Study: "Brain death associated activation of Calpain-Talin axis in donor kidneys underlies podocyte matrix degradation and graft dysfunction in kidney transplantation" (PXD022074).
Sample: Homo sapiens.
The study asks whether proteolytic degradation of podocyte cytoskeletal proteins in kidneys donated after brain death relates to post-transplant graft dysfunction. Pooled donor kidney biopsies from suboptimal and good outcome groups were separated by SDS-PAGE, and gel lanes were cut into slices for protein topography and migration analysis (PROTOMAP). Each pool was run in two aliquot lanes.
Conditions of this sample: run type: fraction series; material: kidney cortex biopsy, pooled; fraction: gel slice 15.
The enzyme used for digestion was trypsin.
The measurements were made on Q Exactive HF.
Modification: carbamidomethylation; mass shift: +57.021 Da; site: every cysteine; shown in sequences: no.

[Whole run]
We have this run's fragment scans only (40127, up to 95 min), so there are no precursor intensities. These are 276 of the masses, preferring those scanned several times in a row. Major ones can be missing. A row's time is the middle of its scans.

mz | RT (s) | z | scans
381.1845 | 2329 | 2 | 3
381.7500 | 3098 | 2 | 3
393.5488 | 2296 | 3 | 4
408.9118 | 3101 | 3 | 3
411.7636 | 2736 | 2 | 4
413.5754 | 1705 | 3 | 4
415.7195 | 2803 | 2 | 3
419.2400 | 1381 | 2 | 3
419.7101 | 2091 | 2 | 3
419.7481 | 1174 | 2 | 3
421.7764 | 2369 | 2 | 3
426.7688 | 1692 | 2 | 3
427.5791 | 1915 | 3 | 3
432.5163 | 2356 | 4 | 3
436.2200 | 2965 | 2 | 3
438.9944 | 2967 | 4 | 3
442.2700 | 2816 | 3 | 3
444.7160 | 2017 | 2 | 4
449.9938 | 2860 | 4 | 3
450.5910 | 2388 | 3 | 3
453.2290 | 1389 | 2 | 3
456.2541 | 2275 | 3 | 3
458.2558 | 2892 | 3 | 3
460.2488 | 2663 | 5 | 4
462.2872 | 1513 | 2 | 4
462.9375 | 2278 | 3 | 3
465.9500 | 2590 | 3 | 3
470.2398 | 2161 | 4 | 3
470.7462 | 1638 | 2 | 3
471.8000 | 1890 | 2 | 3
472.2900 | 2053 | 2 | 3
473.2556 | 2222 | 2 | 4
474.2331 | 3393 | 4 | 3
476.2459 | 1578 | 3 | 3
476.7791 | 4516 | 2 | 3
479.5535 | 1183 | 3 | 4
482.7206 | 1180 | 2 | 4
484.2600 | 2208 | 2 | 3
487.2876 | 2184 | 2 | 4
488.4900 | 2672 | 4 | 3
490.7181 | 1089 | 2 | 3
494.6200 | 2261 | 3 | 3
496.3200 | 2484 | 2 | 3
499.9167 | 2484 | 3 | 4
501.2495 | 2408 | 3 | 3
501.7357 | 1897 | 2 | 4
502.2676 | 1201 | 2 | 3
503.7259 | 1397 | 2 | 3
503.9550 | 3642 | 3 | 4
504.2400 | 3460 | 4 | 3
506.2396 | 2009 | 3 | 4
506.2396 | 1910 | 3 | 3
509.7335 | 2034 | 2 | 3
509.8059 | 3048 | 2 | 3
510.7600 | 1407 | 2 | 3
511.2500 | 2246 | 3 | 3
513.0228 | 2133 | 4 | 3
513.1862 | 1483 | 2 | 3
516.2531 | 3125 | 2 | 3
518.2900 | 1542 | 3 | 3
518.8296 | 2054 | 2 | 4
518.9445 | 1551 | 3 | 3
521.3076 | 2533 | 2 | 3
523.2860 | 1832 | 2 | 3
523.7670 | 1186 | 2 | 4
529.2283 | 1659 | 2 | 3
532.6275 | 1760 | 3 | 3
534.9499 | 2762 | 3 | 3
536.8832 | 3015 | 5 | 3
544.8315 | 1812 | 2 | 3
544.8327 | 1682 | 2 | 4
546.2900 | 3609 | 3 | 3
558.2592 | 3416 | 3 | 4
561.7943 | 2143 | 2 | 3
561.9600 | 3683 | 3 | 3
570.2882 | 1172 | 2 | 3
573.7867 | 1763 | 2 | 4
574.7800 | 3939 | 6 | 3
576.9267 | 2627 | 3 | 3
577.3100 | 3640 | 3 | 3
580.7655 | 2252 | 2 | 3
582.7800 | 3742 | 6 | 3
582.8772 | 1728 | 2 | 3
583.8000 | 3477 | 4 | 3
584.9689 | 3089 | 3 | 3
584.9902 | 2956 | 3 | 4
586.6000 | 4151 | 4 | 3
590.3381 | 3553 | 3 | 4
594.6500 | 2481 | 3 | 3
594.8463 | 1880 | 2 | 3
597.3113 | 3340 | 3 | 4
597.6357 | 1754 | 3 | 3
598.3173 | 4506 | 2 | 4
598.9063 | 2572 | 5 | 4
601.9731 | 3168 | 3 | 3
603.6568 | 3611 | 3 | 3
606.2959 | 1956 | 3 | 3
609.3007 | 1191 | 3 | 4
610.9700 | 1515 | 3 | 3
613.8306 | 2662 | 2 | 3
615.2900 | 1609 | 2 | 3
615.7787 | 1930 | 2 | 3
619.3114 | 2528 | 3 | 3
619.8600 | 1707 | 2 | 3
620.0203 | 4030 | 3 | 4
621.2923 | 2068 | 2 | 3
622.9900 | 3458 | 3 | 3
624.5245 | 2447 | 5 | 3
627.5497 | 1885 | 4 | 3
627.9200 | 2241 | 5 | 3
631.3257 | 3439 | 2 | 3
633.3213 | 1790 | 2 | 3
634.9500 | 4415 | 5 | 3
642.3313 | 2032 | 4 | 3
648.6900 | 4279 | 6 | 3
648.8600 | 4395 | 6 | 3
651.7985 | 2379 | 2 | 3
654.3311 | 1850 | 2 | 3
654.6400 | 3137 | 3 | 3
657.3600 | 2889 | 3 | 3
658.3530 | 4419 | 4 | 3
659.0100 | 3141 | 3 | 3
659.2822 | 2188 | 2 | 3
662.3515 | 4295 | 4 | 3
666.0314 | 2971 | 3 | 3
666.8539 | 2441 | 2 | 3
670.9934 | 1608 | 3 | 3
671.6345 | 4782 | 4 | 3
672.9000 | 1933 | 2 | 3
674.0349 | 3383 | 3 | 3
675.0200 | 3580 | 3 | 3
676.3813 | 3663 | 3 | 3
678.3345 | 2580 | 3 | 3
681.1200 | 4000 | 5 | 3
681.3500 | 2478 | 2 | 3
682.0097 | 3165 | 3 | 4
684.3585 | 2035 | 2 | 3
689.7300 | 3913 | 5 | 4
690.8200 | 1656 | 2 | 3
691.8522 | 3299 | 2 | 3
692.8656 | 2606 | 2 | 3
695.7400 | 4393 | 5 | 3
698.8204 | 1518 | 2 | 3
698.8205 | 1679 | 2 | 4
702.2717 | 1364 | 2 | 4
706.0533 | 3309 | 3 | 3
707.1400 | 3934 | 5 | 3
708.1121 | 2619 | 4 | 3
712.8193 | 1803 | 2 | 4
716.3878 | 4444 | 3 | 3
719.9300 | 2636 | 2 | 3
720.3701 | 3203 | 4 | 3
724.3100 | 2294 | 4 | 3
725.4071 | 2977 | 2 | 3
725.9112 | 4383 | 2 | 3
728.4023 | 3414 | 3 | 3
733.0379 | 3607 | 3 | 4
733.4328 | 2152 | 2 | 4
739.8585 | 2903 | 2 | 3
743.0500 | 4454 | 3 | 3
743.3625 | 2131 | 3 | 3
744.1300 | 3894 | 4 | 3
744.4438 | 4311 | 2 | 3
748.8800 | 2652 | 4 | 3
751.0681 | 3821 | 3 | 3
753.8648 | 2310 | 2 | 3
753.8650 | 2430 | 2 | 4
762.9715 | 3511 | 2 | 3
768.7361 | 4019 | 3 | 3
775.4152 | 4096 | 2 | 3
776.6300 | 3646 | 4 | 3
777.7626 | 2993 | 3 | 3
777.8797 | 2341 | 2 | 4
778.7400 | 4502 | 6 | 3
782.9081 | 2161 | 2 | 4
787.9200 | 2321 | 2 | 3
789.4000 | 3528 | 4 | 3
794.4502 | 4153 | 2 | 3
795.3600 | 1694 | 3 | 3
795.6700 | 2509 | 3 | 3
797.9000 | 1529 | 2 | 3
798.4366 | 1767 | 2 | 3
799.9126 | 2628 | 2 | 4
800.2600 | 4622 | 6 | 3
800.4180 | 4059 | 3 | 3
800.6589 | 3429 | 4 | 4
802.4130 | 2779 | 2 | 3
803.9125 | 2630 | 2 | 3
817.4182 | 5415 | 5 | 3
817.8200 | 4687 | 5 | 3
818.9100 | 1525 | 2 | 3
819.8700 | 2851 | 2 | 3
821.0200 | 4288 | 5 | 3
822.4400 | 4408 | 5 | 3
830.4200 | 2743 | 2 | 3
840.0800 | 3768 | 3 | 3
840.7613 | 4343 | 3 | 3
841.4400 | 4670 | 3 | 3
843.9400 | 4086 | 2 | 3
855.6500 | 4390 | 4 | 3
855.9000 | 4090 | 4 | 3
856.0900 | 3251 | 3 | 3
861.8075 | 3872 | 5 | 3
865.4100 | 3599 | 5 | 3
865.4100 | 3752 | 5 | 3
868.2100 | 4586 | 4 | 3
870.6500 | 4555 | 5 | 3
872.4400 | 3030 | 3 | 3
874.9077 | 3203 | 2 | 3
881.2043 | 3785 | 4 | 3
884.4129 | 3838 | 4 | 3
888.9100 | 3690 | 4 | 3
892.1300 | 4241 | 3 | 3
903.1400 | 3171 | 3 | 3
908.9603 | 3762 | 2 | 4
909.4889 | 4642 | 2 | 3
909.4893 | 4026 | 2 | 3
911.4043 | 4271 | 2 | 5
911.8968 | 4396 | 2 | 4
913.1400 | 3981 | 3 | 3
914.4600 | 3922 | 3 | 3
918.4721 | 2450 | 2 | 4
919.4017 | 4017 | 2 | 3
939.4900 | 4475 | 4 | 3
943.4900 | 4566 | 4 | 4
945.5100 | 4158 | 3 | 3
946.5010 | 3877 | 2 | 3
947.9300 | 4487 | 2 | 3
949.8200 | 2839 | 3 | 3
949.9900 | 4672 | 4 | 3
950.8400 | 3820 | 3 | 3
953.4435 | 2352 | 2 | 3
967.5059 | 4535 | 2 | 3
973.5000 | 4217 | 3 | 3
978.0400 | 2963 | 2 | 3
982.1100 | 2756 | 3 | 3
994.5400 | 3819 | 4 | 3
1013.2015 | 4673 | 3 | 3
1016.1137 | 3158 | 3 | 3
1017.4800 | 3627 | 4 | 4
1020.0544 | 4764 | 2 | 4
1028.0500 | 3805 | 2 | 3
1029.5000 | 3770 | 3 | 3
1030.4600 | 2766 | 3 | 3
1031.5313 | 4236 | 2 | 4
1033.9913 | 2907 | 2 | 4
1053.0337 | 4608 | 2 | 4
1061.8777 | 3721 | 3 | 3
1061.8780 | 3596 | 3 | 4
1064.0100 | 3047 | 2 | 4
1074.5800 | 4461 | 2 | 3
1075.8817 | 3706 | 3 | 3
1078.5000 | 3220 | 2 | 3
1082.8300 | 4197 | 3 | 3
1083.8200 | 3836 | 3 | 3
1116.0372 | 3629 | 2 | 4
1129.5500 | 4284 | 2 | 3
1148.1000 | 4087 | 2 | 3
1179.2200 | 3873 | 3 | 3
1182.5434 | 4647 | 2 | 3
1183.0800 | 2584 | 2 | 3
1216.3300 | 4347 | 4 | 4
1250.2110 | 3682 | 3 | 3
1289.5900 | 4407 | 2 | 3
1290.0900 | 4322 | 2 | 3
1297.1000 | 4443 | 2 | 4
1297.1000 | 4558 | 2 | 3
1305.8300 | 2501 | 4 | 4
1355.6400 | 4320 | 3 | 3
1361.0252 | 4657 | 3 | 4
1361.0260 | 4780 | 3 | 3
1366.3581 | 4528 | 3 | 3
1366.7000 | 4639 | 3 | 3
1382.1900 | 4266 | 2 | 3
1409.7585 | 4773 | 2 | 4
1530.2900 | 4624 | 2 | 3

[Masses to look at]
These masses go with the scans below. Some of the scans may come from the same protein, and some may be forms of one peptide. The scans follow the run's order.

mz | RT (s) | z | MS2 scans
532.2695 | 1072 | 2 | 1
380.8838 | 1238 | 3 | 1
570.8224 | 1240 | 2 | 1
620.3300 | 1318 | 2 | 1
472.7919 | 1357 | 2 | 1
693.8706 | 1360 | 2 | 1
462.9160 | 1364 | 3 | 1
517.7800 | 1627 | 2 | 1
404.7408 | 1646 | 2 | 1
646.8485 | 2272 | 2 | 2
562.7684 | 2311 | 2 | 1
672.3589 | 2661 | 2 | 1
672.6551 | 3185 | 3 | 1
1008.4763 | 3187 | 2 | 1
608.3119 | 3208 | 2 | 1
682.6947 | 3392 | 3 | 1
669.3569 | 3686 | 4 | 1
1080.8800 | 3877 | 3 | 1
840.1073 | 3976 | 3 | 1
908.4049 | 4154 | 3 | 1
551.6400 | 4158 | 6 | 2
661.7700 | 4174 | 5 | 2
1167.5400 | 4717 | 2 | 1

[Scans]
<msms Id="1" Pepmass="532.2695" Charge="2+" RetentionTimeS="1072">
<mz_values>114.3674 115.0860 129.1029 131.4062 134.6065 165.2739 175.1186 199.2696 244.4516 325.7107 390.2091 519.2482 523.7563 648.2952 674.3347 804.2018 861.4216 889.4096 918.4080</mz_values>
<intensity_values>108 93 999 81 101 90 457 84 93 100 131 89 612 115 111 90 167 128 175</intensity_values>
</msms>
Interpretation: KMREESGAR (prob. 0.99)
Fragment ions: 175.1186 is y1, 390.2091 is y4, 519.2482 is y5, 523.7563 is parent-NH3^2, 648.2952 is y6, 674.3347 is b5, 861.4216 is a8, 889.4096 is b8, 918.4080 is y8-NH3

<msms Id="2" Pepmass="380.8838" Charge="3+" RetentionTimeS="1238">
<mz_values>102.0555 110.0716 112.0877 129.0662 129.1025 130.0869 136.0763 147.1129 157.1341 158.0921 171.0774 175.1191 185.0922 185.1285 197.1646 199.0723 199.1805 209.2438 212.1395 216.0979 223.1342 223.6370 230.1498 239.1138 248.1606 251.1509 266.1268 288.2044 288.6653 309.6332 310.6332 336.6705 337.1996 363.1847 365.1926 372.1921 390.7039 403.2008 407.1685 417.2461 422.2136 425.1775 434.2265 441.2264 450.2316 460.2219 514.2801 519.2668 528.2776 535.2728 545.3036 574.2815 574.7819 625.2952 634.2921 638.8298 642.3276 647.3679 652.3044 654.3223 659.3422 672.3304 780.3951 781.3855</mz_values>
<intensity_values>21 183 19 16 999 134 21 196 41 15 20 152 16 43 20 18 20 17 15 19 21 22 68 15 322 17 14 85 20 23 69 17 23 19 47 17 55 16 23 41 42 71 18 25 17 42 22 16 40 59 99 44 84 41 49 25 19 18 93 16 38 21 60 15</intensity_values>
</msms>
Interpretation: IKGGIHTADTK (prob. 0.99)
Fragment ions: 110.0716 is imm(H), 129.1025 is y1-H2O, 130.0869 is y1-NH3, 147.1129 is y1, 230.1498 is y2-H2O, 248.1606 is y2, 336.6705 is y6^2, 363.1847 is y3, 365.1926 is internal GGIH, 425.1775 is internal HTAD, 434.2265 is y4, 441.2264 is y9-H2O^2, 450.2316 is y9^2, 514.2801 is y10^2, 535.2728 is y5, 654.3223 is y6-H2O, 672.3304 is y6

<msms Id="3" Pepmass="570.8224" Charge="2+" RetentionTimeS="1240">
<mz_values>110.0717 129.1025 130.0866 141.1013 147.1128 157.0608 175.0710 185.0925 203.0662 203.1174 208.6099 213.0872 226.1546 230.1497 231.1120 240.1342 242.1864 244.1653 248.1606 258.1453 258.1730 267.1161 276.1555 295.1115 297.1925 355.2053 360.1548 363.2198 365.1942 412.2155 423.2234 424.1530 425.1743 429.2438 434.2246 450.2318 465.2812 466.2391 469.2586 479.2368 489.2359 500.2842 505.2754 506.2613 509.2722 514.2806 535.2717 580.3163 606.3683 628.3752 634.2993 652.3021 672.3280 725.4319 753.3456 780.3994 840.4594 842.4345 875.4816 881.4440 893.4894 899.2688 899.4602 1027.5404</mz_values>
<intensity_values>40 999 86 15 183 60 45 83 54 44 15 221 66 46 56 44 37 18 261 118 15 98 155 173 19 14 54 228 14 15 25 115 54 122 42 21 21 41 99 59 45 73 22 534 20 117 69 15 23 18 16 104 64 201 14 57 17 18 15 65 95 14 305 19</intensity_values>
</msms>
Same neutral mass as scan 2, in a different charge state and at about the same time. Shared peaks include scan 2's y1, y2, y4, y5, y6, y9^2 and y10^2.
Interpretation: IKGGIHTADTK (prob. 0.99)
Fragment ions: 110.0717 is imm(H), 129.1025 is y1-H2O, 130.0866 is y1-NH3, 147.1128 is y1, 226.1546 is b5-H2O^2, 230.1497 is y2-H2O, 242.1864 is b2, 248.1606 is y2, 365.1942 is internal GGIH, 434.2246 is y4, 450.2318 is y9^2, 505.2754 is y10-H2O^2, 514.2806 is y10^2, 535.2717 is y5, 606.3683 is b6, 672.3280 is y6, 842.4345 is y8, 875.4816 is b9-H2O, 881.4440 is y9-H2O, 893.4894 is b9, 899.4602 is y9, 1027.5404 is y10
Another precursor seems to contribute: SDPDPKAPANK [z=2] - 203.0662 is b2, 429.2438 is y4, 500.2842 is y5, 628.3752 is y6, 725.4319 is y7, 840.4594 is y8

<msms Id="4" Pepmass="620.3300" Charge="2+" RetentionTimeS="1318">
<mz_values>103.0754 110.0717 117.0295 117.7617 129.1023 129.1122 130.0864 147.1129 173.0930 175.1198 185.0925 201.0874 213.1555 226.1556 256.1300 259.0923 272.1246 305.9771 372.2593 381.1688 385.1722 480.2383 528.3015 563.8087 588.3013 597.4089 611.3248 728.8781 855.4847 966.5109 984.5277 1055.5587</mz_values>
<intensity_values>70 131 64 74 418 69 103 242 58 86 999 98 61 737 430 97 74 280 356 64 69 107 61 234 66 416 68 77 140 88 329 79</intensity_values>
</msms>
Interpretation: (+42.01)-AAAEEEPKPKK (prob. 0.99)
Fragment ions: 129.1023 is y1-H2O, 130.0864 is y1-NH3, 147.1129 is y1, 173.0930 is internal AE-CO, 185.0925 is b2, 201.0874 is internal AE, 226.1556 is internal PK, 256.1300 is b3, 259.0923 is internal EE, 272.1246 is internal AAE, 372.2593 is y3, 385.1722 is b4, 563.8087 is y10^2, 597.4089 is y5, 611.3248 is parent-H2O^2, 855.4847 is y7, 966.5109 is y8-H2O, 984.5277 is y8, 1055.5587 is y9

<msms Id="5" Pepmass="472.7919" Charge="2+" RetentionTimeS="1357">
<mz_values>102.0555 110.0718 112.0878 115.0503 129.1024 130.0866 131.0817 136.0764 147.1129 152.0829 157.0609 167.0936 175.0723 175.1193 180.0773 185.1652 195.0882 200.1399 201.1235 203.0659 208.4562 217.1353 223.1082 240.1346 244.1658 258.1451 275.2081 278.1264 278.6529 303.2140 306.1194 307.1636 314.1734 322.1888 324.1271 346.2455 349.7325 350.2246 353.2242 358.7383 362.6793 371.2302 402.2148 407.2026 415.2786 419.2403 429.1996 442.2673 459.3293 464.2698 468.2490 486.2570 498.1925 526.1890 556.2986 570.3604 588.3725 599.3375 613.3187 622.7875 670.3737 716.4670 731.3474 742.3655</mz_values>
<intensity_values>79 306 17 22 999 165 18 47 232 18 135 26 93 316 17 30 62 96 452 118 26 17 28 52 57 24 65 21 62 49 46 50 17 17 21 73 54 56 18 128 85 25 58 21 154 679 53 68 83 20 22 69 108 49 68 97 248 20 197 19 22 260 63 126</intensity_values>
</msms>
Interpretation: DIKEIAKK (prob. 0.99)
Fragment ions: 102.0555 is imm(E), 129.1024 is y1-H2O, 130.0866 is y1-NH3, 147.1129 is y1, 201.1235 is a2, 275.2081 is y2, 314.1734 is internal EIA, 346.2455 is y3, 349.7325 is y6-H2O^2, 350.2246 is y6-NH3^2, 358.7383 is y6^2, 371.2302 is internal IKE, 415.2786 is y7^2, 442.2673 is internal KEIA, 459.3293 is y4, 468.2490 is b4-H2O, 486.2570 is b4, 570.3604 is y5-H2O, 588.3725 is y5, 599.3375 is b5, 670.3737 is b6, 716.4670 is y6

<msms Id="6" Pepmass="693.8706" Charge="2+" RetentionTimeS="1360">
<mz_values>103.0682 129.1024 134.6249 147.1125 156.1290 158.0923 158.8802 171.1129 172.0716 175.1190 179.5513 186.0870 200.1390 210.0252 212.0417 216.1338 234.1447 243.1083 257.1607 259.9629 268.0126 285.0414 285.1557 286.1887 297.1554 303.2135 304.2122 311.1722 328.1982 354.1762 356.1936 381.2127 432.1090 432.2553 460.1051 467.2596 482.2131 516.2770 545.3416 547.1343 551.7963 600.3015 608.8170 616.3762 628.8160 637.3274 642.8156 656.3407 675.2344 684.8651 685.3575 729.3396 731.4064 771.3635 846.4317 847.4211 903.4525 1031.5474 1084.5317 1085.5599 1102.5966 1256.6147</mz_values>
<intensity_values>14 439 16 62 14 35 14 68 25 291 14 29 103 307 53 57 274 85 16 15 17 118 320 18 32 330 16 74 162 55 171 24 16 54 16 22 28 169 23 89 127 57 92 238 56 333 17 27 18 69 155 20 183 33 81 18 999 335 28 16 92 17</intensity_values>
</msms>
Interpretation: IGNAKGDDALEKR (prob. 0.99)
Fragment ions: 158.0923 is y1-NH3, 171.1129 is b2, 172.0716 is internal GN, 175.1190 is y1, 186.0870 is internal NA, 200.1390 is internal AK, 243.1083 is internal GNA, 257.1607 is a3, 285.1557 is b3, 286.1887 is y2-NH3, 303.2135 is y2, 328.1982 is a4, 356.1936 is b4, 432.2553 is y3, 467.2596 is b5-NH3, 516.2770 is y9^2, 545.3416 is y4, 551.7963 is y10^2, 600.3015 is y11-NH3^2, 608.8170 is y11^2, 616.3762 is y5, 628.8160 is y12-NH3^2, 637.3274 is y12^2, 656.3407 is b7, 684.8651 is parent-H2O^2, 685.3575 is parent-NH3^2, 731.4064 is y6, 771.3635 is b8, 846.4317 is y7, 903.4525 is y8, 1031.5474 is y9, 1084.5317 is b11, 1085.5599 is y10-NH3, 1256.6147 is y12-NH3

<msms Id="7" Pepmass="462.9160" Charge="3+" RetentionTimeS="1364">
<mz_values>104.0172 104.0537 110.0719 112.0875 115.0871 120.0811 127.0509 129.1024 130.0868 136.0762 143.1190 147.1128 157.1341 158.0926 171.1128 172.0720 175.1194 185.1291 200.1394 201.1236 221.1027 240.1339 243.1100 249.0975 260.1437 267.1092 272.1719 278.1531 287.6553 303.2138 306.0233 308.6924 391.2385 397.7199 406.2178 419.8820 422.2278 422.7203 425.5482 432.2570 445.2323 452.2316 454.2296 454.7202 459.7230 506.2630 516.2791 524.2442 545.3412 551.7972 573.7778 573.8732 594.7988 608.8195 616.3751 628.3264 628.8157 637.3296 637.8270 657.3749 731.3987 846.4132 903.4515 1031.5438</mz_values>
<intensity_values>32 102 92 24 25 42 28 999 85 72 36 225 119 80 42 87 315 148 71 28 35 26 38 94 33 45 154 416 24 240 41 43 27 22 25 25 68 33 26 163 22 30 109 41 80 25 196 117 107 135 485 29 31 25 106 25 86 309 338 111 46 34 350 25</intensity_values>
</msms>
The same neutral mass as scan 6, at another charge and at about the same time. Recurring here: that scan's y5, y6, y8, y9, y9^2, y10^2, y11^2 and y12^2.
Interpretation: IGNAKGDDALEKR (prob. 0.99)
Fragment ions: 112.0875 is imm(R-NH3), 143.1190 is a2, 158.0926 is y1-NH3, 171.1128 is b2, 175.1194 is y1, 243.1100 is internal GNA, 303.2138 is y2, 308.6924 is y5^2, 406.2178 is y11^3, 432.2570 is y3, 452.2316 is y8^2, 516.2791 is y9^2, 545.3412 is y4, 551.7972 is y10^2, 608.8195 is y11^2, 616.3751 is y5, 628.3264 is y12-H2O^2, 628.8157 is y12-NH3^2, 637.3296 is y12^2, 637.8270 is y12^2 13C, 731.3987 is y6, 903.4515 is y8, 1031.5438 is y9

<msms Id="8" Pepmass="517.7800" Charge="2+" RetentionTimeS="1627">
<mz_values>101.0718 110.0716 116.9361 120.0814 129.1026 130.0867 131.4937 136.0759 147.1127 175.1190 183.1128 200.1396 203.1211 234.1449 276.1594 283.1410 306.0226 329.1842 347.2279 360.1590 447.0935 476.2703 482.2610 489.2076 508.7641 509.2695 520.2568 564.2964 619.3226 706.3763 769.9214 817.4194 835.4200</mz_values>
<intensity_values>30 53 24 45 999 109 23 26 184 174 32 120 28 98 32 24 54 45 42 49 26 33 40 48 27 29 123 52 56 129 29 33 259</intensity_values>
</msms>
Interpretation: AKEMVELSK (prob. 0.99)
Fragment ions: 129.1026 is y1-H2O, 130.0867 is y1-NH3, 147.1127 is y1, 183.1128 is b2-NH3, 200.1396 is b2, 234.1449 is y2, 329.1842 is b3, 347.2279 is y3, 360.1590 is internal EMV, 476.2703 is y4, 482.2610 is y8^2, 509.2695 is parent-NH3^2, 706.3763 is y6, 817.4194 is y7-H2O, 835.4200 is y7

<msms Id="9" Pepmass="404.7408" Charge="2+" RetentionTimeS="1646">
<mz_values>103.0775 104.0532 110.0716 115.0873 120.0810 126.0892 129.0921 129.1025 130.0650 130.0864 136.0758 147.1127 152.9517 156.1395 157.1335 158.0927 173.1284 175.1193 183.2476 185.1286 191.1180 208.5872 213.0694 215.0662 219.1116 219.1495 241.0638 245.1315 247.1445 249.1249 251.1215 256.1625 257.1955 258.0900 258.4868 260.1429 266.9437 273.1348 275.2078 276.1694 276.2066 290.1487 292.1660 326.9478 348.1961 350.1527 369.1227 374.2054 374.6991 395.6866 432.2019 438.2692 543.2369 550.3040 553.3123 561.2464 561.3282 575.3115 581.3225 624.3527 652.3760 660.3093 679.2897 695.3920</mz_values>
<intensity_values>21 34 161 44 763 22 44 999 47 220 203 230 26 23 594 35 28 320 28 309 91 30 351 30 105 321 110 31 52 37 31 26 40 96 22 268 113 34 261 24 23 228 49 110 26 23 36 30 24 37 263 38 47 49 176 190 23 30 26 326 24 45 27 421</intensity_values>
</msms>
Interpretation: LAAFMKK (prob. 0.90)
Fragment ions: 104.0532 is imm(M), 120.0810 is imm(F), 129.1025 is y1-H2O, 130.0864 is y1-NH3, 147.1127 is y1, 157.1335 is a2, 185.1286 is b2, 256.1625 is b3, 257.1955 is y2-H2O, 275.2078 is y2, 290.1487 is internal AAF, 348.1961 is y6^2, 350.1527 is internal AFM, 553.3123 is y4, 624.3527 is y5, 695.3920 is y6

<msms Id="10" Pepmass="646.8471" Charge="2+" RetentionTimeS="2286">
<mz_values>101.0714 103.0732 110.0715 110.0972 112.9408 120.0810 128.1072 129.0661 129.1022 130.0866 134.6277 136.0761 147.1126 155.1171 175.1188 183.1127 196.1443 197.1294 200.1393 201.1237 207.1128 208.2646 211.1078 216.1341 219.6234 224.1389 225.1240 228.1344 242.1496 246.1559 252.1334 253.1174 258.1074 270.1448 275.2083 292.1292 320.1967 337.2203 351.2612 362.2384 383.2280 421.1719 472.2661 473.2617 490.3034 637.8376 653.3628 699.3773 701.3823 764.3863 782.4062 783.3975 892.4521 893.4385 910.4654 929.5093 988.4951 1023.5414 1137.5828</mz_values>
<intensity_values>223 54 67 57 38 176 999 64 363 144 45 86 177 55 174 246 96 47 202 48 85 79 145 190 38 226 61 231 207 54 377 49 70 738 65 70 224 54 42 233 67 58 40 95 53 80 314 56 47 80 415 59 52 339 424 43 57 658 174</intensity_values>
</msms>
Interpretation: no confident match

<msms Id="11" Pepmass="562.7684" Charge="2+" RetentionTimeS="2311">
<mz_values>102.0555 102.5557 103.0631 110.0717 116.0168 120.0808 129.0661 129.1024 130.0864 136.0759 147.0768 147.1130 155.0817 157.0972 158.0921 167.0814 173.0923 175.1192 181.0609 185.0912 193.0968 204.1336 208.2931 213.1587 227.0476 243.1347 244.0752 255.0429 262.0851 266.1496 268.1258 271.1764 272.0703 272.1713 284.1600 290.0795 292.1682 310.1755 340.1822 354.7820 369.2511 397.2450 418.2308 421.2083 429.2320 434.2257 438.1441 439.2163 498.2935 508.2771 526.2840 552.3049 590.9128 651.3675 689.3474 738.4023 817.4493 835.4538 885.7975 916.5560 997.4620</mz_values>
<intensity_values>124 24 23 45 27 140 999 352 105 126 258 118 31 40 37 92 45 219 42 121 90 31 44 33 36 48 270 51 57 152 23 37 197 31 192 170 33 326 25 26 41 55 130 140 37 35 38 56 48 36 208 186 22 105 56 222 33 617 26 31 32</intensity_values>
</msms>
Interpretation: ECPSVLEYK (prob. 0.99)
Fragment ions: 102.0555 is a1, 129.1024 is y1-H2O, 130.0864 is y1-NH3, 136.0759 is imm(Y), 147.1130 is y1, 262.0851 is a2, 266.1496 is internal PSV-H2O, 272.0703 is b2-H2O, 284.1600 is internal PSV, 290.0795 is b2, 310.1755 is y2, 397.2450 is internal PSVL, 418.2308 is y7^2, 421.2083 is y3-H2O, 429.2320 is internal SVLE, 439.2163 is y3, 526.2840 is internal PSVLE, 552.3049 is y4, 651.3675 is y5, 689.3474 is internal PSVLEY, 738.4023 is y6, 817.4493 is y7-H2O, 835.4538 is y7

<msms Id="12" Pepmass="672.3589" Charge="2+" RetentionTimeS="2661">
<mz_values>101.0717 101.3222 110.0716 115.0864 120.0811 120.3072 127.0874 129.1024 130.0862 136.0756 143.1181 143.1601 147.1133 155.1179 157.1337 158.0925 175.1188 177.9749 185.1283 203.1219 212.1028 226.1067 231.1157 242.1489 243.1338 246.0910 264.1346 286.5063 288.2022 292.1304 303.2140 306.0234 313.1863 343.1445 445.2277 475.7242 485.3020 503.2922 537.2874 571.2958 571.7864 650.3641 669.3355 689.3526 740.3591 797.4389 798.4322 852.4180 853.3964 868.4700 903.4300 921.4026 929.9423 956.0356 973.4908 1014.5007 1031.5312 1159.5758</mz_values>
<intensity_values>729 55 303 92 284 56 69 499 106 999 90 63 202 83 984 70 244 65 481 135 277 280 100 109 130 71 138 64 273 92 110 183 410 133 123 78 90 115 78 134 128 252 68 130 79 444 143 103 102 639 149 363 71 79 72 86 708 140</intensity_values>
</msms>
Interpretation: ALQYAFFAERK (prob. 0.99)
Fragment ions: 101.0717 is imm(Q), 120.0811 is imm(F), 129.1024 is y1-H2O, 130.0862 is y1-NH3, 136.0756 is imm(Y), 147.1133 is y1, 157.1337 is a2, 185.1283 is b2, 242.1489 is internal LQ, 264.1346 is internal QY-CO, 292.1304 is internal QY, 303.2140 is y2, 313.1863 is b3, 503.2922 is y4, 571.2958 is y9-H2O^2, 571.7864 is y9-NH3^2, 650.3641 is y5, 797.4389 is y6, 868.4700 is y7, 1014.5007 is y8-NH3, 1031.5312 is y8, 1159.5758 is y9

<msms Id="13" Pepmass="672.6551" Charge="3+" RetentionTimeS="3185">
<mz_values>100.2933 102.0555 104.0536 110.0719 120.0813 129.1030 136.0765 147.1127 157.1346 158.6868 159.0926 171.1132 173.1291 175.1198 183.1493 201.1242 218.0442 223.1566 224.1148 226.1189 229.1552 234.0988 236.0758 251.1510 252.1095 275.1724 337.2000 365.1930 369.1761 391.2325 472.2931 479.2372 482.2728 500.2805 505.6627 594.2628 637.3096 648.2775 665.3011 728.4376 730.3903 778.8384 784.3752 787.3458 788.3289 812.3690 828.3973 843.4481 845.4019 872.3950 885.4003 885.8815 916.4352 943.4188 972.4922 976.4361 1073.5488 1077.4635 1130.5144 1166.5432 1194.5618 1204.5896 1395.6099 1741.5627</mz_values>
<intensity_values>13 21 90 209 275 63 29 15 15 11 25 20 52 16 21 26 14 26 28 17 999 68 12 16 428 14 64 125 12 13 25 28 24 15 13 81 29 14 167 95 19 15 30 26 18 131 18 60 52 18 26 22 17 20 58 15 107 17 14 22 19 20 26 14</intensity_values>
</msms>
Interpretation: GGHINDAFMTEDERLTPL (prob. 0.99)
Fragment ions: 102.0555 is imm(E), 104.0536 is imm(M), 110.0719 is imm(H), 120.0813 is imm(F), 223.1566 is internal HI-CO, 224.1148 is a3, 229.1552 is y2, 234.0988 is b3-H2O, 251.1510 is internal HI, 252.1095 is b3, 337.2000 is a4, 365.1930 is b4, 479.2372 is b5, 500.2805 is internal ERLT, 594.2628 is b6, 637.3096 is a7, 648.2775 is b7-NH3, 665.3011 is b7, 728.4376 is y6, 784.3752 is a8, 787.3458 is b14^2, 812.3690 is b8, 885.4003 is b16-H2O^2, 943.4188 is b9, 972.4922 is y8, 1073.5488 is y9, 1204.5896 is y10

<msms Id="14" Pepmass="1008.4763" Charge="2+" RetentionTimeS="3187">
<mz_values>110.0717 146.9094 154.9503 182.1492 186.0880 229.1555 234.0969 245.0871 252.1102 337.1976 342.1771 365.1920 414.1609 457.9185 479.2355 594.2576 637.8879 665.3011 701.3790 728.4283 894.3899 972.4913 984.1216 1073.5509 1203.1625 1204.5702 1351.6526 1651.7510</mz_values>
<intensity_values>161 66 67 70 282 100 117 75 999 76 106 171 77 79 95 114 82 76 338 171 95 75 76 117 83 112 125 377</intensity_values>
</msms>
The same neutral mass as scan 13, in a different charge state and at about the same time. Shared peaks include scan 13's b5, b6, b7, y2, y6, y8, y9 and y10.
Interpretation: GGHINDAFMTEDERLTPL (prob. 0.99)
Fragment ions: 110.0717 is imm(H), 229.1555 is y2, 234.0969 is b3-H2O, 252.1102 is b3, 337.1976 is a4, 365.1920 is b4, 479.2355 is b5, 594.2576 is b6, 665.3011 is b7, 728.4283 is y6, 894.3899 is b16^2, 972.4913 is y8, 1073.5509 is y9, 1204.5702 is y10, 1351.6526 is y11, 1651.7510 is y14

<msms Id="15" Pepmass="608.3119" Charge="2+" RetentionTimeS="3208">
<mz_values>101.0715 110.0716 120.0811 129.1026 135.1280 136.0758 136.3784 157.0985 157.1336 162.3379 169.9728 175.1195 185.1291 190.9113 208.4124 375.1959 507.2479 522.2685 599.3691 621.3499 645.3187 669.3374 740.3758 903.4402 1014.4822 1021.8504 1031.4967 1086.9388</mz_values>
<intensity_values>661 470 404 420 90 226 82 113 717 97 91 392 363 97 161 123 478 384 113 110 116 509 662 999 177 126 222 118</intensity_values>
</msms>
Against scan 12, the neutral mass is about 128.09 Da lighter. Shared peaks include that scan's b2. Shifted by that mass: scan 12's y2 to 175.1195 (y1 here), y4 to 375.1959 (y3 here), y5 to 522.2685 (y4 here), y6 to 669.3374 (y5 here), y7 to 740.3758 (y6 here).
Interpretation: ALQYAFFAER (prob. 0.99)
Fragment ions: 101.0715 is imm(Q), 120.0811 is imm(F), 136.0758 is imm(Y), 157.1336 is a2, 175.1195 is y1, 185.1291 is b2, 375.1959 is y3, 507.2479 is y8-H2O^2, 522.2685 is y4, 669.3374 is y5, 740.3758 is y6, 903.4402 is y7, 1031.4967 is y8

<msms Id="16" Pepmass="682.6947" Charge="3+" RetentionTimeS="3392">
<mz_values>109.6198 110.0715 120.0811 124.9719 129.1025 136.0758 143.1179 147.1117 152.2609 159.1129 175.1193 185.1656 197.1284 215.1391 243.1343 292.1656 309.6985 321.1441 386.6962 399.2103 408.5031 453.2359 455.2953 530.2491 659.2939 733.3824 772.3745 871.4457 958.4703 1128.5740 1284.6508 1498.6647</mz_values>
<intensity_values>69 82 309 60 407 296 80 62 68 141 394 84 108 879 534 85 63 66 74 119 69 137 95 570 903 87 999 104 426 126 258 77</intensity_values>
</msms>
Interpretation: ELLDYKGVGISVLEMSHR (prob. 0.99)
Fragment ions: 110.0715 is imm(H), 136.0758 is imm(Y), 175.1193 is y1, 215.1391 is a2, 243.1343 is b2, 292.1656 is internal YK, 321.1441 is y5-H2O^2, 386.6962 is y6^2, 399.2103 is y3, 453.2359 is b4-H2O, 530.2491 is y4, 659.2939 is y5, 772.3745 is y6, 871.4457 is y7, 958.4703 is y8, 1128.5740 is y10

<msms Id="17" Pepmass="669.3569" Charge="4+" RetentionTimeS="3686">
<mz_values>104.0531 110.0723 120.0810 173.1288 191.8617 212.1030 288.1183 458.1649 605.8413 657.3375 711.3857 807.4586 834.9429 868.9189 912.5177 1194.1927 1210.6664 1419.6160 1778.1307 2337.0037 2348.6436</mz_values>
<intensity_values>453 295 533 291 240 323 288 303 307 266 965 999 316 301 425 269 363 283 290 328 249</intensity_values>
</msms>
Interpretation: RLCNKPIQSLPNMDSIFSEALLK (prob. 0.60)
Fragment ions: 104.0531 is imm(M), 120.0810 is imm(F), 212.1030 is internal PN, 288.1183 is internal SEA, 605.8413 is b10^2, 711.3857 is b12^2, 807.4586 is y7, 868.9189 is b15-H2O^2, 1210.6664 is b10

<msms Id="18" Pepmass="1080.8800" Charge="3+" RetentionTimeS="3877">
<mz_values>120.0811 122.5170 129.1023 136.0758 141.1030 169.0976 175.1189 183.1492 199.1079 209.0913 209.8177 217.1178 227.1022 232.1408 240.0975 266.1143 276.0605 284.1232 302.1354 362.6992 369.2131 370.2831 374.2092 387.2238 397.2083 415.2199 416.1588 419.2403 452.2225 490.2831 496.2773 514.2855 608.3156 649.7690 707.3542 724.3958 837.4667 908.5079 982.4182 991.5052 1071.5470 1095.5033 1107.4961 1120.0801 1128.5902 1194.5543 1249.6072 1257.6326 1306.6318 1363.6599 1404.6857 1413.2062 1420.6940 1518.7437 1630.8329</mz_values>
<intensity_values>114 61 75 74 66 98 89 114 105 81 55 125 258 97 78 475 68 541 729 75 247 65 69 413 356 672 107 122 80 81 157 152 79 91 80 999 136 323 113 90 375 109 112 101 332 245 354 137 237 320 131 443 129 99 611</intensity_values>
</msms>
Interpretation: no reliable match

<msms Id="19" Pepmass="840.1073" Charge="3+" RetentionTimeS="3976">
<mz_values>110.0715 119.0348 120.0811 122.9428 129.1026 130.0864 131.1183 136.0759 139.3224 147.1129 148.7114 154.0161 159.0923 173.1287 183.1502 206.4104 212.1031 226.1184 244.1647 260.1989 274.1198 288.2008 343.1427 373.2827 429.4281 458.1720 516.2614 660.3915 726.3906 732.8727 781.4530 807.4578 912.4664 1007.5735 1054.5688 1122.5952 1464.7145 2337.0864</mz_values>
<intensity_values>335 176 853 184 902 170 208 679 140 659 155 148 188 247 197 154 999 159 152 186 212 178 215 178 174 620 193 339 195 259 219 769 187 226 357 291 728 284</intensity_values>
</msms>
Interpretation: LCNKPIQSLPNMDSIFSEALLK (prob. 0.99)
Fragment ions: 120.0811 is imm(F), 129.1026 is y1-H2O, 130.0864 is y1-NH3, 147.1129 is y1, 212.1031 is internal PN, 260.1989 is y2, 274.1198 is b2, 343.1427 is internal PNM, 373.2827 is y3, 458.1720 is internal PNMD, 516.2614 is b4, 660.3915 is y6, 726.3906 is b6, 732.8727 is y13^2, 807.4578 is y7, 1007.5735 is y9, 1054.5688 is b9, 1122.5952 is y10, 1464.7145 is y13

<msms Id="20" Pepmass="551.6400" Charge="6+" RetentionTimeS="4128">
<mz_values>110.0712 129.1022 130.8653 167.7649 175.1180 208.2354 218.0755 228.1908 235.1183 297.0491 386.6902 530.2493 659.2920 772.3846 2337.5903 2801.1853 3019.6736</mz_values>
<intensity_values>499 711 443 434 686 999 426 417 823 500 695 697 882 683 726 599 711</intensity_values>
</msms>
Interpretation: LPHSVLLEIQKELLDYKGVGISVLEMSHR via the M+1 peak (prob. 0.50); or LPHSVLLEIQ(+0.98)KELLDYKGVGISVLEMSHR (prob. 0.10)
Either deamidation, or the instrument picked a heavier isotope.
Fragment ions (best match): 110.0712 is imm(H), 175.1180 is y1, 386.6902 is y6^2, 530.2493 is y4, 659.2920 is y5, 772.3846 is y6

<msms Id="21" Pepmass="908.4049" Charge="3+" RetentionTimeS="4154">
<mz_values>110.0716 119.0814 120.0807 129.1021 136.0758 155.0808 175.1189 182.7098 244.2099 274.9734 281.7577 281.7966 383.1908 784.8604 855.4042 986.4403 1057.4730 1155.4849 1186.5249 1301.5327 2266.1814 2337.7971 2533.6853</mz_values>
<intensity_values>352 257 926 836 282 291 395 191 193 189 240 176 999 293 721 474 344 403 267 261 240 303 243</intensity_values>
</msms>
Interpretation: KMMQEAMSAFPGIDEAMSYAEVMR (prob. 0.90)
Fragment ions: 120.0807 is imm(F), 136.0758 is imm(Y), 155.0808 is internal PG, 175.1189 is y1, 383.1908 is internal PGID, 784.8604 is y14^2, 855.4042 is y7, 986.4403 is y8, 1057.4730 is y9, 1155.4849 is b10, 1186.5249 is y10, 1301.5327 is y11

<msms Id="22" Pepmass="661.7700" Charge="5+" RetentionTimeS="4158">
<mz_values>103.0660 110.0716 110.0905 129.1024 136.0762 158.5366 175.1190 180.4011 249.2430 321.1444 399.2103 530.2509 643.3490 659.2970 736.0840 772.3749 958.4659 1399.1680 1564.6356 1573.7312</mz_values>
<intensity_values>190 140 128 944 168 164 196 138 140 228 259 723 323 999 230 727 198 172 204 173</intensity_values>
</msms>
Interpretation: LPHSVLLEIQKELLDYKGVGISVLEMSHR via the M+1 peak (prob. 0.60)
Fragment ions: 110.0716 is imm(H), 136.0762 is imm(Y), 175.1190 is y1, 321.1444 is y5-H2O^2, 399.2103 is y3, 530.2509 is y4, 659.2970 is y5, 772.3749 is y6, 958.4659 is y8

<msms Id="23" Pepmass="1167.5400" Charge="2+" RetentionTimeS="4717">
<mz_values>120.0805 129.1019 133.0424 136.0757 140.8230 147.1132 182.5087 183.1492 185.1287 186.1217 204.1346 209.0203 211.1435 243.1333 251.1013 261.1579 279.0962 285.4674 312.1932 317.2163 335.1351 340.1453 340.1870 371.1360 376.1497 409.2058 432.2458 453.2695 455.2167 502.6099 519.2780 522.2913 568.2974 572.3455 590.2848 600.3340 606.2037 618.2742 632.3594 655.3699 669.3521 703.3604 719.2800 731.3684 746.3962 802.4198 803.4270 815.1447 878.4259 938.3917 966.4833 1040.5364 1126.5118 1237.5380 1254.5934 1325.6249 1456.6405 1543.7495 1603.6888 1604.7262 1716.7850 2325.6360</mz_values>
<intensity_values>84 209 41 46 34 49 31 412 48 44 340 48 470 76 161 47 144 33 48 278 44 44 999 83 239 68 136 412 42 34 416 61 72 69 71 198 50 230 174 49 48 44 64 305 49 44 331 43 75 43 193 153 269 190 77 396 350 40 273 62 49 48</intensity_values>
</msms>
Interpretation: DYPLELFMAQCYGNISDLGK (prob. 0.99)
Fragment ions: 120.0805 is imm(F), 129.1019 is y1-H2O, 133.0424 is imm(C(cam)), 136.0757 is imm(Y), 147.1132 is y1, 183.1492 is internal PL-CO, 186.1217 is y2-H2O, 204.1346 is y2, 211.1435 is internal PL, 243.1333 is internal LE, 251.1013 is a2, 261.1579 is internal LF, 279.0962 is b2, 317.2163 is y3, 335.1351 is internal YGN, 340.1870 is internal PLE, 376.1497 is b3, 432.2458 is y4, 453.2695 is internal PLEL, 519.2780 is y5, 600.3340 is internal PLELF, 618.2742 is b5, 632.3594 is y6, 703.3604 is a6, 731.3684 is b6, 746.3962 is y7, 803.4270 is y8, 878.4259 is b7, 966.4833 is y9, 1126.5118 is y10, 1237.5380 is y11-NH3, 1254.5934 is y11, 1325.6249 is y12, 1456.6405 is y13, 1716.7850 is y15

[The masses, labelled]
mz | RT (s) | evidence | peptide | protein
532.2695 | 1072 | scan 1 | KMREESGAR | PCBP2 (or a close relative)
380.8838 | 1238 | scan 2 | IKGGIHTADTK | RTCA
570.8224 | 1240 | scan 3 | IKGGIHTADTK | RTCA
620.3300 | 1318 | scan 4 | (+42.01)-AAAEEEPKPKK | ADK
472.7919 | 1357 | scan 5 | DIKEIAKK | ADK
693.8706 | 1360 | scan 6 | IGNAKGDDALEKR | PSAT1
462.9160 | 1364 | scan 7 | IGNAKGDDALEKR | PSAT1
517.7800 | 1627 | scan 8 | AKEMVELSK | VPS36
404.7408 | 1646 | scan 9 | LAAFMKK | PSAT1
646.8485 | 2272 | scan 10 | unassigned | -
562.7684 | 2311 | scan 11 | ECPSVLEYK | PSAT1
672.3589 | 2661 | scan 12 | ALQYAFFAERK | EHHADH
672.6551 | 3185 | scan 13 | GGHINDAFMTEDERLTPL | CLTRN
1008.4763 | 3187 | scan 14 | GGHINDAFMTEDERLTPL | CLTRN
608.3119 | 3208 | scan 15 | ALQYAFFAER | EHHADH
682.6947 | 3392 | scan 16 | ELLDYKGVGISVLEMSHR | PSAT1
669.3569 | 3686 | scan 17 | RLCNKPIQSLPNMDSIFSEALLK (uncertain) | EHHADH, if the peptide is right
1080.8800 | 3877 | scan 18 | unassigned | -
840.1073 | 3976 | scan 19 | LCNKPIQSLPNMDSIFSEALLK | EHHADH
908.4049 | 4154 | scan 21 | KMMQEAMSAFPGIDEAMSYAEVMR | GET3
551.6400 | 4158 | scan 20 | LPHSVLLEIQKELLDYKGVGISVLEMSHR via the M+1 peak (uncertain) | PSAT1, if the peptide is right
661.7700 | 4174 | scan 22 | LPHSVLLEIQKELLDYKGVGISVLEMSHR via the M+1 peak (uncertain) | PSAT1, if the peptide is right
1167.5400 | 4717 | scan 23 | DYPLELFMAQCYGNISDLGK | BCKDHA

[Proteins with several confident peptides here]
- Scans 4 and 5: 2 peptides of Adenosine kinase (ADK, P55263). These scans cover residues 2-12 and 257-264 of its 362 residues.
- Scans 6, 7, 9, 11 and 16: 4 peptides of Phosphoserine aminotransferase (PSAT1, Q9Y617). These scans cover residues 28-45, 223-231, 307-319 and 357-363 of its 370 residues. Scans 20 and 22 may belong here too.
- Scans 12, 15 and 19: 3 peptides of Peroxisomal bifunctional enzyme (EHHADH, Q08426). These scans cover residues 198-219 and 267-277 of its 723 residues. Scan 17 may belong here too.